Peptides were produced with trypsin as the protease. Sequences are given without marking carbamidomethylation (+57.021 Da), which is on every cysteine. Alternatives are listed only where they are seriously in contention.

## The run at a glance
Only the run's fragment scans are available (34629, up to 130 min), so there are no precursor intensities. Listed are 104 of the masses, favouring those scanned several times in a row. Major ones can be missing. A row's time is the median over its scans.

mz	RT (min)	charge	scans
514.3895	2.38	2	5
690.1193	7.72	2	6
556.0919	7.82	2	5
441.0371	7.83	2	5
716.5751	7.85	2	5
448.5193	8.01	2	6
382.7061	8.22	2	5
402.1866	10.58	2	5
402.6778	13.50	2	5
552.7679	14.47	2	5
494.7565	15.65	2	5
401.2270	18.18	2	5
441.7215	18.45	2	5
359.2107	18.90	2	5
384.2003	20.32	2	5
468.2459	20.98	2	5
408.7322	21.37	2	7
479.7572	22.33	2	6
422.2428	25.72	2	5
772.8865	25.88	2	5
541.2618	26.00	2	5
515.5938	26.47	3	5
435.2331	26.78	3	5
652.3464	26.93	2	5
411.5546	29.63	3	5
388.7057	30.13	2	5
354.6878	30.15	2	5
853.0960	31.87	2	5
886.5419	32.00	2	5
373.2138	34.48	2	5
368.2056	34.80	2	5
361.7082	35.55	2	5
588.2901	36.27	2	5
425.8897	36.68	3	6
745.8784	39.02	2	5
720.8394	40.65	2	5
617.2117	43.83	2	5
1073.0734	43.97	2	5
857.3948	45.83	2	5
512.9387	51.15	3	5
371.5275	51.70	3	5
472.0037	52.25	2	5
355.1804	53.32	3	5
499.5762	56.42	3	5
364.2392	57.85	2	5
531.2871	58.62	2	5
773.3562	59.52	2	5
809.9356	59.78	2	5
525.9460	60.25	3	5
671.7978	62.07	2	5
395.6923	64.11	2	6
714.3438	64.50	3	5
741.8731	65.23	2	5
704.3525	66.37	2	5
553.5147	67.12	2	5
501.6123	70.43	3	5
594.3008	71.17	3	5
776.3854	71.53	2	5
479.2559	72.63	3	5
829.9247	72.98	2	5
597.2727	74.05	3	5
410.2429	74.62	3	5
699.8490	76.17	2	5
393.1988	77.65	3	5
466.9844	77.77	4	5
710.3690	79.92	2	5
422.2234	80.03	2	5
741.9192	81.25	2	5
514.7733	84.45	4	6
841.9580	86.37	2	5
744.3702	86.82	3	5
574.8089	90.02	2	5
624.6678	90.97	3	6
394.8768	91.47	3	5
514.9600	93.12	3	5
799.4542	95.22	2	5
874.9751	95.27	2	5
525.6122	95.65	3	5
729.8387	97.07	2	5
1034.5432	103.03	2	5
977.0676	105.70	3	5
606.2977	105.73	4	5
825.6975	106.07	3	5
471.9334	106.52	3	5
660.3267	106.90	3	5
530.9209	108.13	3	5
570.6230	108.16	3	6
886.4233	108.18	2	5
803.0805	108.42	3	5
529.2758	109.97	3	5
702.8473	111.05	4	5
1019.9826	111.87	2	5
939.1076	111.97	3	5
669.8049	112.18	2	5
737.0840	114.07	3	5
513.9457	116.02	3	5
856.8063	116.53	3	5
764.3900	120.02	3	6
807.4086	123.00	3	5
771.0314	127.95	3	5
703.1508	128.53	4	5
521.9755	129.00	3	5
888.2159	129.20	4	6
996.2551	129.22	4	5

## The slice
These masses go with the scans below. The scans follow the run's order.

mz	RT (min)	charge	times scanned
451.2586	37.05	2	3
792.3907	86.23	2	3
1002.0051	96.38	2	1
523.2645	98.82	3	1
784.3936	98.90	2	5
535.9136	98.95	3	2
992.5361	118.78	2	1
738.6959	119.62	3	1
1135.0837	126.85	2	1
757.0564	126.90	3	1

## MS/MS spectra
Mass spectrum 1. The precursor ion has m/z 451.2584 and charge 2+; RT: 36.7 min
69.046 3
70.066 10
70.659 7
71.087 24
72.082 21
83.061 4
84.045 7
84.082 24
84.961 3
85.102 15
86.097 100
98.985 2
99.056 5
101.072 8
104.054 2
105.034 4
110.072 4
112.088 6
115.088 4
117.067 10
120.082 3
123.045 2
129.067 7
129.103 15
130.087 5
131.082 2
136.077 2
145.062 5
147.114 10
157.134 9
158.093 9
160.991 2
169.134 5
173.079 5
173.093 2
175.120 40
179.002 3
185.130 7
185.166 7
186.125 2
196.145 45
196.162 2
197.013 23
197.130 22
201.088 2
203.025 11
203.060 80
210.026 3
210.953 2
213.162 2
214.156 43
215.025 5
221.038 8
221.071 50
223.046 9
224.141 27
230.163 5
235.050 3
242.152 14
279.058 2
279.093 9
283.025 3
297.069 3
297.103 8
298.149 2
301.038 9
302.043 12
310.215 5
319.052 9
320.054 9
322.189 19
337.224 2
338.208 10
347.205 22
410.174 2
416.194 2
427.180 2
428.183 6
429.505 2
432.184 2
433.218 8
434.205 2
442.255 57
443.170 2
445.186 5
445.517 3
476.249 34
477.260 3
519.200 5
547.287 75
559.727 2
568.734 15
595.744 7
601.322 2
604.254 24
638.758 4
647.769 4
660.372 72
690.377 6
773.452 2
First choice: QIIAEATR
Match probability: 99%
Alternative assignments: none found
What each peak is:
84.045  imm E-H2O
86.097  imm L/I
101.072  a1
112.088  imm R-NH3
157.134  int IA-CO
158.093  y1-NH3
173.093  int AT
175.120  y1
185.130  int IA
201.088  int AE
214.156  a2
224.141  b2-H2O
242.152  b2
337.224  b3-H2O
338.208  b3-NH3
347.205  y3
442.255  prec-H2O++
476.249  y4
547.287  y5
660.372  y6
773.452  y7

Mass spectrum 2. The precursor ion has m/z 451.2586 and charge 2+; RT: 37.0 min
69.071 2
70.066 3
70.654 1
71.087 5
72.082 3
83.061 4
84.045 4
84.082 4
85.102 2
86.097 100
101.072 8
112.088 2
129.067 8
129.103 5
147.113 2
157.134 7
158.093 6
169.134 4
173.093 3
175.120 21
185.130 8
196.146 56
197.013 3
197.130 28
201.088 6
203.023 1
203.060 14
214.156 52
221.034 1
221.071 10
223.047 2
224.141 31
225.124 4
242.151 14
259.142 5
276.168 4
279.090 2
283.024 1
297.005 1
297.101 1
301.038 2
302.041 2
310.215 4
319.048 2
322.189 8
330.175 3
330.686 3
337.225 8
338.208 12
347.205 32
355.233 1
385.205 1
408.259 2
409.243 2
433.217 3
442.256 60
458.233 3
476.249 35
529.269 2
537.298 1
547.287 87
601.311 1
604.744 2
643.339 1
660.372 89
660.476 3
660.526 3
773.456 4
Same precursor as scan 1 and at about the same time. The peaks in common include that scan's b2, y1, y3, y4, y5, y6 and y7.
First choice: QIIAEATR
Match probability: 99%
Alternative assignments: none found
What each peak is:
84.045  imm E-H2O
86.097  imm L/I
101.072  a1
112.088  imm R-NH3
157.134  int IA-CO
158.093  y1-NH3
173.093  int AT
175.120  y1
185.130  int IA
201.088  int AE
214.156  a2
224.141  b2-H2O
225.124  b2-NH3
242.151  b2
259.142  y2-NH3
276.168  y2
330.175  y3-NH3
330.686  y6++
337.225  b3-H2O
338.208  b3-NH3
347.205  y3
355.233  b3
408.259  b4-H2O
409.243  b4-NH3
442.256  prec-H2O++
458.233  y4-H2O
476.249  y4
547.287  y5
643.339  y6-NH3
660.372  y6
773.456  y7

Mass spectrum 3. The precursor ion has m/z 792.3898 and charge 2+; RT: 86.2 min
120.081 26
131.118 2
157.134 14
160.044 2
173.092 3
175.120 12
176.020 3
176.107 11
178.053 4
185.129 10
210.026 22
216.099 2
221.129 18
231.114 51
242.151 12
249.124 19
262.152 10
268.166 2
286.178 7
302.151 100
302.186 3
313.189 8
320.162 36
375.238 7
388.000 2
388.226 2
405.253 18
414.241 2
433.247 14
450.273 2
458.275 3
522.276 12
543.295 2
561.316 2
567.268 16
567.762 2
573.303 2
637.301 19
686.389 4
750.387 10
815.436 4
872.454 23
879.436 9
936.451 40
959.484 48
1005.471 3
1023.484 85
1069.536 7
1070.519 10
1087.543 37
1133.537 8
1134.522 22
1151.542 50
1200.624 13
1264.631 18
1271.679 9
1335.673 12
First choice: FTALQSGEIDM(+15.99)LSR
Match probability: 99%
Alternative assignments: none found
What each peak is:
120.081  imm F
157.134  int AL-CO
173.092  int TA
175.120  y1
185.129  int AL
216.099  int QS
221.129  a2
231.114  b2-H2O
242.151  int LQ
249.124  b2
262.152  y2
268.166  int TAL-H2O
286.178  int TAL
302.151  b3-H2O
313.189  int ALQ
320.162  b3
375.238  y3
405.253  a4
414.241  int TALQ
433.247  b4
458.275  y4-CH4SO
522.276  y4
543.295  b5-H2O
567.268  y10-H2O++
567.762  y10-NH3++
573.303  y5-CH4SO
637.301  y5
686.389  y6-CH4SO
750.387  y6
815.436  y7-CH4SO
872.454  y8-CH4SO
879.436  y7
936.451  y8
959.484  y9-CH4SO
1005.471  y9-H2O
1023.484  y9
1087.543  y10-CH4SO
1133.537  y10-H2O
1134.522  y10-NH3
1151.542  y10
1200.624  y11-CH4SO
1264.631  y11
1335.673  y12

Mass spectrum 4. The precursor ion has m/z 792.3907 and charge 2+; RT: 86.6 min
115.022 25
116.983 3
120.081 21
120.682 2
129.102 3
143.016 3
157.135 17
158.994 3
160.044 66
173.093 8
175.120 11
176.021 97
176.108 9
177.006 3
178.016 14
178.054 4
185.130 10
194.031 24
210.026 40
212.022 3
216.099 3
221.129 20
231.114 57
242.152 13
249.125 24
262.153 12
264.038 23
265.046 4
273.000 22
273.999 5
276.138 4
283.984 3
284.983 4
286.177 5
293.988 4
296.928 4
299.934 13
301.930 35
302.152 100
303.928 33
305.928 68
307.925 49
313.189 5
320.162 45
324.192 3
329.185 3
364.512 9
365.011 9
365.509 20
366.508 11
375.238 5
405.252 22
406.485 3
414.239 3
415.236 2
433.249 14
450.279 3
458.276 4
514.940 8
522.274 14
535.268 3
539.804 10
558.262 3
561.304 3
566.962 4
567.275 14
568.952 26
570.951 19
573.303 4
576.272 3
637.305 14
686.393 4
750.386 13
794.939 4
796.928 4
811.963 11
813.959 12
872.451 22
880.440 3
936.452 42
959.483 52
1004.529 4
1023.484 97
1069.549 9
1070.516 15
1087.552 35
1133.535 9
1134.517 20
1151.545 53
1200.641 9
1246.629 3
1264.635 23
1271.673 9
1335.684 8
The same precursor as scan 3 and at about the same time. The peaks in common include that scan's y3, y4, y5, y6, y8, y9, y10 and y11.
First choice: FTALQSGEIDM(+15.99)LSR
Match probability: 99%
Alternative assignments: none found
What each peak is:
120.081  imm F
175.120  y1
221.129  a2
231.114  b2-H2O
249.125  b2
262.153  y2
286.177  int TAL
302.152  b3-H2O
313.189  int ALQ
320.162  b3
329.185  int LQS
375.238  y3
405.252  a4
414.239  int TALQ
415.236  b4-H2O
433.249  b4
458.276  y4-CH4SO
522.274  y4
561.304  b5
567.275  y10-H2O++
573.303  y5-CH4SO
576.272  y10++
637.305  y5
750.386  y6
872.451  y8-CH4SO
936.452  y8
959.483  y9-CH4SO
1023.484  y9
1087.552  y10-CH4SO
1133.535  y10-H2O
1134.517  y10-NH3
1151.545  y10
1246.629  y11-H2O
1264.635  y11
1271.673  y12-CH4SO

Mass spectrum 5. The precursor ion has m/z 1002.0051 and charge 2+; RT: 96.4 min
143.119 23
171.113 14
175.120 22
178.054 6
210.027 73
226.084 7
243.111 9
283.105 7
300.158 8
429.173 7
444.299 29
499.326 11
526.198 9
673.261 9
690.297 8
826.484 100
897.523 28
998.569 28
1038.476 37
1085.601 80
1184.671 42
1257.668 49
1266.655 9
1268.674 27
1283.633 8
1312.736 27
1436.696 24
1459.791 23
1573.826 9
First choice: NQGENFQVSTAPGLDGIVR selected as M+1
Match probability: 99%
Alternative assignments: none found
What each peak is:
143.119  int GL-CO
171.113  int GL
175.120  y1
226.084  b2-NH3
243.111  b2
283.105  b3-NH3
429.173  b4
444.299  y4
526.198  b5-NH3
673.261  b6-NH3
690.297  b6
826.484  y8
897.523  y9
998.569  y10
1085.601  y11
1184.671  y12
1312.736  y13
1459.791  y14
1573.826  y15

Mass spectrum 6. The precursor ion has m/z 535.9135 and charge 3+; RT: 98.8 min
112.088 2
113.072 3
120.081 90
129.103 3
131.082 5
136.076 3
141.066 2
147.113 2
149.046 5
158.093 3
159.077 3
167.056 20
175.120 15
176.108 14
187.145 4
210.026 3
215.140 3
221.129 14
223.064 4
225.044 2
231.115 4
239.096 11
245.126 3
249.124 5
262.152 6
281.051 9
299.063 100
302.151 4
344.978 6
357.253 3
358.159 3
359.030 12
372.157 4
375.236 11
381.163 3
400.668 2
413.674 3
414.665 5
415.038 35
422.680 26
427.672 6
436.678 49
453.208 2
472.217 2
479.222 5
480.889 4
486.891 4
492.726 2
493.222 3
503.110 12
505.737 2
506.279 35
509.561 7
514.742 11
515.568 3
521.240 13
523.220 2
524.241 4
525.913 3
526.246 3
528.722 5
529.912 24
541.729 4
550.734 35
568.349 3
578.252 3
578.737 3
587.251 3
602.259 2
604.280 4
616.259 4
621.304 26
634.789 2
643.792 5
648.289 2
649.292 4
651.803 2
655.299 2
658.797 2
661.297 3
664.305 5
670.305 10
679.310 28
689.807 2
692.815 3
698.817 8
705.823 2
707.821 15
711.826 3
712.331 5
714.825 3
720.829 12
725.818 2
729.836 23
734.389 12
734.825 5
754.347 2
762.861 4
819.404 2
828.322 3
Against scan 4, the neutral mass is about 21.95 Da heavier. Recurring here: that scan's b2, y1, y2 and y3. Shifted by that mass, divided by the ion's charge: scan 4's y10++ to 587.251.
First choice: FTALQSGEIDMLSR, carrying a calcium ion in place of two protons (+37.947 Da) at an undetermined site
Match probability: 90%
Alternative assignments: none found
What each peak is:
112.088  imm R-NH3
120.081  imm F
158.093  y1-NH3
175.120  y1
221.129  a2
231.115  b2-H2O
245.126  y2-NH3
249.124  b2
262.152  y2
302.151  b3-H2O
375.236  y3
453.208  y12+++
486.891  y13+++
506.279  y4
523.220  y9++
529.912  prec-H2O+++
578.737  y10-NH3++
587.251  y10++
604.280  y5-NH3
621.304  y5
634.789  y11-H2O++
643.792  y11++
670.305  y12-H2O++
679.310  y12++
720.829  y13-H2O++
729.836  y13++
734.389  y6

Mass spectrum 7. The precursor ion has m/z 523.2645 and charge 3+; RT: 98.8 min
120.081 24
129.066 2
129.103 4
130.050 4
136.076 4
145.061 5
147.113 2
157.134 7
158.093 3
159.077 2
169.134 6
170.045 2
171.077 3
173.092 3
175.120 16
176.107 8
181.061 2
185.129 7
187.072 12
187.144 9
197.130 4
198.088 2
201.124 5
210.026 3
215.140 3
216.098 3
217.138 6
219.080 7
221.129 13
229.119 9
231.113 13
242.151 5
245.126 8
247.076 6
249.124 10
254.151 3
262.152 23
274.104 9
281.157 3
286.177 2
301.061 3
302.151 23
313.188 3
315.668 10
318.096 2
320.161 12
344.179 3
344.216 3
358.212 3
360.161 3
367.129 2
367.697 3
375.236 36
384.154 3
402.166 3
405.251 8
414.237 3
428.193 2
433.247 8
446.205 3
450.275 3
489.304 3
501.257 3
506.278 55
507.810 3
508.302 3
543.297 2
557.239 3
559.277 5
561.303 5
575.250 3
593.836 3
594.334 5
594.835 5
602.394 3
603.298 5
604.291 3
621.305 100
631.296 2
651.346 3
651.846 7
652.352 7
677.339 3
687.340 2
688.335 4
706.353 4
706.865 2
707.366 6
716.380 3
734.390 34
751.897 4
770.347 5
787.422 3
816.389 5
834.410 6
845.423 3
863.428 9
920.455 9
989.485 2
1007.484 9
Against scan 3, this peptide measures about 15.99 Da lighter. Recurring here: scan 3's b2, b3, b4, y1, y2 and y3. Moved by the same mass: that scan's y4 to 506.278, y5 to 621.305, y6 to 734.390, y7 to 863.428, y8 to 920.455.
First choice: FTALQSGEIDMLSR
Match probability: 99%
Alternative assignments: none found
What each peak is:
120.081  imm F
145.061  int SG
157.134  int AL-CO
158.093  y1-NH3
159.077  int GE-CO
173.092  int TA
175.120  y1
185.129  int AL
187.072  int GE
198.088  int QS-H2O
201.124  int LS
216.098  int QS
219.080  int DM-CO
221.129  a2
229.119  int ID
231.113  b2-H2O
242.151  int LQ
245.126  y2-NH3
247.076  int DM
249.124  b2
262.152  y2
274.104  int SGE
286.177  int TAL
302.151  b3-H2O
313.188  int ALQ
320.161  b3
358.212  y3-NH3
360.161  int IDM
367.697  y6++
375.236  y3
402.166  int QSGE
405.251  a4
414.237  int TALQ
433.247  b4
506.278  y4
543.297  b5-H2O
561.303  b5
603.298  y5-H2O
621.305  y5
688.335  b7-NH3
716.380  y6-H2O
734.390  y6
816.389  b8-H2O
834.410  b8
845.423  y7-H2O
863.428  y7
920.455  y8
1007.484  y9

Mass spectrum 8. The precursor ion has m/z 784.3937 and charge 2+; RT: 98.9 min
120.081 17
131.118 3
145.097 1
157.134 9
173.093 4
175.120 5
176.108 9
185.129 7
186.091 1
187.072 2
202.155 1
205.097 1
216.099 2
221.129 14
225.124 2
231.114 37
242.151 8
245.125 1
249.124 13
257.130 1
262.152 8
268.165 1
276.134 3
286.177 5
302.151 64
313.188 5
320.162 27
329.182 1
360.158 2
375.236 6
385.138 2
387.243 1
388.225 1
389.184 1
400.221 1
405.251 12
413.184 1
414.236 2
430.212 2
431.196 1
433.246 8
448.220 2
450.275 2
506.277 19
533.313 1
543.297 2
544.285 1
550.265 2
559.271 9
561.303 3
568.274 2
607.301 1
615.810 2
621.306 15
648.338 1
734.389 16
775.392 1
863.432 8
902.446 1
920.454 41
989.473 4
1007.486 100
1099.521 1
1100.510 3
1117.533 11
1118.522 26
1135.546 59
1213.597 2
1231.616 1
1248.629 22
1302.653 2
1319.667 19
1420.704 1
Same neutral mass as scan 7, at another charge and at about the same time. Shared peaks include that scan's y2, y3, y4, y5, y6, y7, y8 and y9.
First choice: FTALQSGEIDMLSR
Match probability: 99%
Alternative assignments: none found
What each peak is:
120.081  imm F
145.097  int TA-CO
157.134  int AL-CO
173.093  int TA
175.120  y1
185.129  int AL
187.072  int GE
216.099  int QS
221.129  a2
231.114  b2-H2O
242.151  int LQ
245.125  y2-NH3
249.124  b2
262.152  y2
268.165  int TAL-H2O
286.177  int TAL
302.151  b3-H2O
313.188  int ALQ
320.162  b3
329.182  int LQS
360.158  int IDM
375.236  y3
400.221  int ALQS
405.251  a4
414.236  int TALQ
433.246  b4
506.277  y4
533.313  a5
543.297  b5-H2O
559.271  y10-H2O++
561.303  b5
568.274  y10++
615.810  y11-H2O++
621.306  y5
648.338  b6
734.389  y6
775.392  prec-H2O++
863.432  y7
902.446  y8-H2O
920.454  y8
989.473  y9-H2O
1007.486  y9
1117.533  y10-H2O
1118.522  y10-NH3
1135.546  y10
1248.629  y11
1319.667  y12
1420.704  y13

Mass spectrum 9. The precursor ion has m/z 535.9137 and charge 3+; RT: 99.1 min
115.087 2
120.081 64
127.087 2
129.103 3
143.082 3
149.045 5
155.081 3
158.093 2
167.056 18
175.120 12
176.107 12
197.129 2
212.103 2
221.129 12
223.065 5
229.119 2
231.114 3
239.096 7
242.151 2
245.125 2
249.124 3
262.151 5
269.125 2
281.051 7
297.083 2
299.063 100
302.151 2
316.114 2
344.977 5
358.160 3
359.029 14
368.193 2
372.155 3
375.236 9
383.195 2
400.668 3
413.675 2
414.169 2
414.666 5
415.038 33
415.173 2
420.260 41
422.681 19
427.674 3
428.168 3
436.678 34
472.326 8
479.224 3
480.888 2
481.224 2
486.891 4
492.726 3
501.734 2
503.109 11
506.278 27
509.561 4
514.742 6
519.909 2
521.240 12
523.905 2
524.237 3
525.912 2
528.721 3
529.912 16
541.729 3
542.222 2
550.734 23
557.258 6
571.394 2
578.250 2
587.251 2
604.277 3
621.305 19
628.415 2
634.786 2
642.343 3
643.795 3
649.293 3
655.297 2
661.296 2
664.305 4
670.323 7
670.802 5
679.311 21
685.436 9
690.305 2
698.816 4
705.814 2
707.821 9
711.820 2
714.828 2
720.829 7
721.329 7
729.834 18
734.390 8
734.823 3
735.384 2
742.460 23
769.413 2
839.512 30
Same precursor as scan 6 and at about the same time. Recurring here: scan 6's y4, y5, y6, y10++, y11++, y12++, y13++ and y13+++.
First choice: FTALQSGEIDMLSR + a calcium ion in place of two protons (+37.947 Da) (site open)
Match probability: 90%
Alternative assignments: none found
What each peak is:
120.081  imm F
158.093  y1-NH3
175.120  y1
221.129  a2
231.114  b2-H2O
245.125  y2-NH3
249.124  b2
262.151  y2
302.151  b3-H2O
375.236  y3
486.891  y13+++
506.278  y4
529.912  prec-H2O+++
578.250  y10-H2O++
587.251  y10++
604.277  y5-NH3
621.305  y5
634.786  y11-H2O++
643.795  y11++
670.802  y12-NH3++
679.311  y12++
720.829  y13-H2O++
721.329  y13-H2O++ iso1
729.834  y13++
734.390  y6

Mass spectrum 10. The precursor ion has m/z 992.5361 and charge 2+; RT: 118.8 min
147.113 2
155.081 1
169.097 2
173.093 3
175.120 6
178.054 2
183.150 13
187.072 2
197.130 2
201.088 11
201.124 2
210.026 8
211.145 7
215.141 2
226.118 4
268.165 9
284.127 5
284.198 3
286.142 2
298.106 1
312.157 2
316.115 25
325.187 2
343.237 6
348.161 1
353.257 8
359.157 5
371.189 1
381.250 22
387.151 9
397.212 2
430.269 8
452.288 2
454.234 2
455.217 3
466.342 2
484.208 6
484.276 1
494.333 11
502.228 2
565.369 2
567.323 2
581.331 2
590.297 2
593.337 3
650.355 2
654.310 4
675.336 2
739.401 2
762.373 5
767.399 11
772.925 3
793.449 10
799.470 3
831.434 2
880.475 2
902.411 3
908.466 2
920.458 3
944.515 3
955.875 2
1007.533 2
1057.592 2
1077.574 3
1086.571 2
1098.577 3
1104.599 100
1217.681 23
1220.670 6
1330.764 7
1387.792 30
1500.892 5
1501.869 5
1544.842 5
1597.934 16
First choice: AEDAPIGLIPVDSLYSPVK
Match probability: 99%
Alternative assignments: none found
What each peak is:
147.113  y1
169.097  int AP
173.093  a2
183.150  int PI-CO
187.072  int DA
197.130  int PV
201.088  b2
201.124  int SL
211.145  int PI
268.165  int PIG
284.127  int DAP
284.198  int IGL
298.106  b3-H2O
312.157  int PVD
316.115  b3
343.237  y3
359.157  a4
381.250  int PIGL
387.151  b4
397.212  int DAPI
430.269  y4
484.208  b5
494.333  int PIGLI
593.337  y5
654.310  b7
675.336  int PVDSLY
739.401  a8
767.399  b8
793.449  y7
799.470  y15++
880.475  b9
908.466  y8
1007.533  y9
1086.571  y10-H2O
1104.599  y10
1217.681  y11
1330.764  y12
1387.792  y13
1500.892  y14
1597.934  y15

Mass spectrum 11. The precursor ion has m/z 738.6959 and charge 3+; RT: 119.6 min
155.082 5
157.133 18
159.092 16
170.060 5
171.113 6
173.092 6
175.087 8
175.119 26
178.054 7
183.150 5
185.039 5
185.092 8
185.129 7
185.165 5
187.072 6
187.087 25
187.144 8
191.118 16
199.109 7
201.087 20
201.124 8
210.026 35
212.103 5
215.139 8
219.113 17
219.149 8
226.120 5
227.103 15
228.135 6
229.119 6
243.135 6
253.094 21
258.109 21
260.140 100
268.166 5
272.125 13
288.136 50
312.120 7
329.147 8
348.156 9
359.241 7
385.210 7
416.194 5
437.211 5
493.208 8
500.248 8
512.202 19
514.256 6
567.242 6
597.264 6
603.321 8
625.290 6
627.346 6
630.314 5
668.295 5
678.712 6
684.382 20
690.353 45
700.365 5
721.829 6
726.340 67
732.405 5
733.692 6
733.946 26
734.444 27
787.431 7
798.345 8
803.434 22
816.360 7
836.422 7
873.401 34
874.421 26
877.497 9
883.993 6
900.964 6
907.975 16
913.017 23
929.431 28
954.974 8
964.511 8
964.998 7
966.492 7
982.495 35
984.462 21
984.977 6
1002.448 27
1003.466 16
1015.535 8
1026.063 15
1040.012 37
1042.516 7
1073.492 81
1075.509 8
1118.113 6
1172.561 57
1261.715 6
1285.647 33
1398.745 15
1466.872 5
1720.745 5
First choice: TWQEAEALLVAEFPEHESK
Match probability: 99%
Alternative assignments: none found
What each peak is:
159.092  imm W
173.092  y3-H2O++
260.140  a2
272.125  int AEA
288.136  b2
329.147  int QEA
348.156  int AEF
385.210  int AEAL
416.194  b3
437.211  y7++
493.208  y8-NH3++
500.248  y4
726.340  y6
798.345  b7-H2O
816.360  b7
873.401  y7
929.431  b8
954.974  y17-H2O++
1002.448  y8
1042.516  b9
1073.492  y9
1172.561  y10
1285.647  y11
1398.745  y12

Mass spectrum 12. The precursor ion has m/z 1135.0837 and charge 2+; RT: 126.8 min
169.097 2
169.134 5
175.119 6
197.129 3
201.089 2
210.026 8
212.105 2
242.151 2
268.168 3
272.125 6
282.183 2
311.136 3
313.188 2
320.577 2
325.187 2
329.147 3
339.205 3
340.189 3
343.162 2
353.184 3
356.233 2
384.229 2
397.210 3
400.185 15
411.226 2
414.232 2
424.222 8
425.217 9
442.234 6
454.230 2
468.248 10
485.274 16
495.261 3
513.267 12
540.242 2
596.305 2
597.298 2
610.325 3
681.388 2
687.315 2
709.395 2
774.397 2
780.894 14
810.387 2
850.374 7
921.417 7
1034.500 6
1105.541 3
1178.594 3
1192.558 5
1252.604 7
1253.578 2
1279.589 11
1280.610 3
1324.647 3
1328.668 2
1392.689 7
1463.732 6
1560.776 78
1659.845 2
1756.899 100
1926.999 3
First choice: AAEAGLPVPALSSALAYFDSYR
Match probability: 99%
Alternative assignments: none found
What each peak is:
169.097  int PA
169.134  int PV-CO
175.119  y1
197.129  int PV
201.089  int AE
242.151  int AGL
268.168  int GLP
272.125  b3
282.183  int PAL
329.147  int AEAG
339.205  int AGLP
343.162  b4
400.185  b5
425.217  y3
485.274  a6
495.261  b6-H2O
513.267  b6
540.242  y4
610.325  b7
687.315  y5
709.395  b8
780.894  y14++
850.374  y6
921.417  y7
1034.500  y8
1105.541  y9
1192.558  y10
1279.589  y11
1392.689  y12
1463.732  y13
1560.776  y14
1659.845  y15
1756.899  y16
1926.999  y18

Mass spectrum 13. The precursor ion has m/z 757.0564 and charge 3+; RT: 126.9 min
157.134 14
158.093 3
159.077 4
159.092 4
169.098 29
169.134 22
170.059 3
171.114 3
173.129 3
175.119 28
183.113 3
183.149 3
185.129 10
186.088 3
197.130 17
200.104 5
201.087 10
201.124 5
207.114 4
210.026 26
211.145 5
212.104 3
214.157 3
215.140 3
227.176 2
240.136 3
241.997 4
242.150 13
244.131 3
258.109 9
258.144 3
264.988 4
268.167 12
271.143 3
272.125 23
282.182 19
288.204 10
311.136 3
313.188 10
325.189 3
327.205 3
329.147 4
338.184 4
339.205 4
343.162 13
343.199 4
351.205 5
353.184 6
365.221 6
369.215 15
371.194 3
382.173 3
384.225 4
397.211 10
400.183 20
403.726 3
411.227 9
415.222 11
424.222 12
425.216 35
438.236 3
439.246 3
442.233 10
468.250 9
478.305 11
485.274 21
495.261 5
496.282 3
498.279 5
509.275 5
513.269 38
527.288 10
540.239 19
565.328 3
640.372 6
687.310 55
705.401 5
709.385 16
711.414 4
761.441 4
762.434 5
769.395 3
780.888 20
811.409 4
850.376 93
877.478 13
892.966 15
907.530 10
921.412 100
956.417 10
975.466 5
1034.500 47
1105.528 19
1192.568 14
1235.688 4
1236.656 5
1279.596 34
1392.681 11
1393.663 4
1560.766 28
Same neutral mass as scan 12, in a different charge state and at about the same time. Recurring here: scan 12's y7, y8, y9, y10, y11, y12, y14 and y14++.
First choice: AAEAGLPVPALSSALAYFDSYR
Match probability: 99%
Alternative assignments: none found
What each peak is:
157.134  int AL-CO
158.093  y1-NH3
159.077  int SA
169.098  int PA
169.134  int PV-CO
171.114  int GL
173.129  int LS-CO
175.119  y1
183.113  int LS-H2O
183.149  int LP-CO
185.129  int AL
197.130  int PV
201.087  int AE
201.124  int LS
211.145  int LP
242.150  int AGL
244.131  a3
258.109  int EAG
268.167  int GLP
272.125  b3
282.182  int PAL
329.147  int AEAG
338.184  y2
339.205  int AGLP
343.162  b4
343.199  int SALA
365.221  int PVPA
369.215  int PALS
371.194  int EAGL
382.173  b5-H2O
400.183  b5
425.216  y3
478.305  int PVPAL
485.274  a6
495.261  b6-H2O
513.269  b6
540.239  y4
687.310  y5
709.385  b8
780.888  y14++
850.376  y6
877.478  b10
921.412  y7
1034.500  y8
1105.528  y9
1192.568  y10
1279.596  y11
1392.681  y12
1560.766  y14

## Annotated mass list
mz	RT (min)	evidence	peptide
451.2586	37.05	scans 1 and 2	QIIAEATR
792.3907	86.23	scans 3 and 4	FTALQSGEIDM(+15.99)LSR
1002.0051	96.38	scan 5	NQGENFQVSTAPGLDGIVR selected as M+1
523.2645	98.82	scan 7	FTALQSGEIDMLSR
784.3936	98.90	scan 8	FTALQSGEIDMLSR
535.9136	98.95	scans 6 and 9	FTALQSGEIDMLSR plus a calcium ion in place of two protons (+37.947 Da), site not determined
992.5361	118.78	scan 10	AEDAPIGLIPVDSLYSPVK
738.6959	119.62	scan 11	TWQEAEALLVAEFPEHESK
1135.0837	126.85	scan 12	AAEAGLPVPALSSALAYFDSYR
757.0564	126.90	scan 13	AAEAGLPVPALSSALAYFDSYR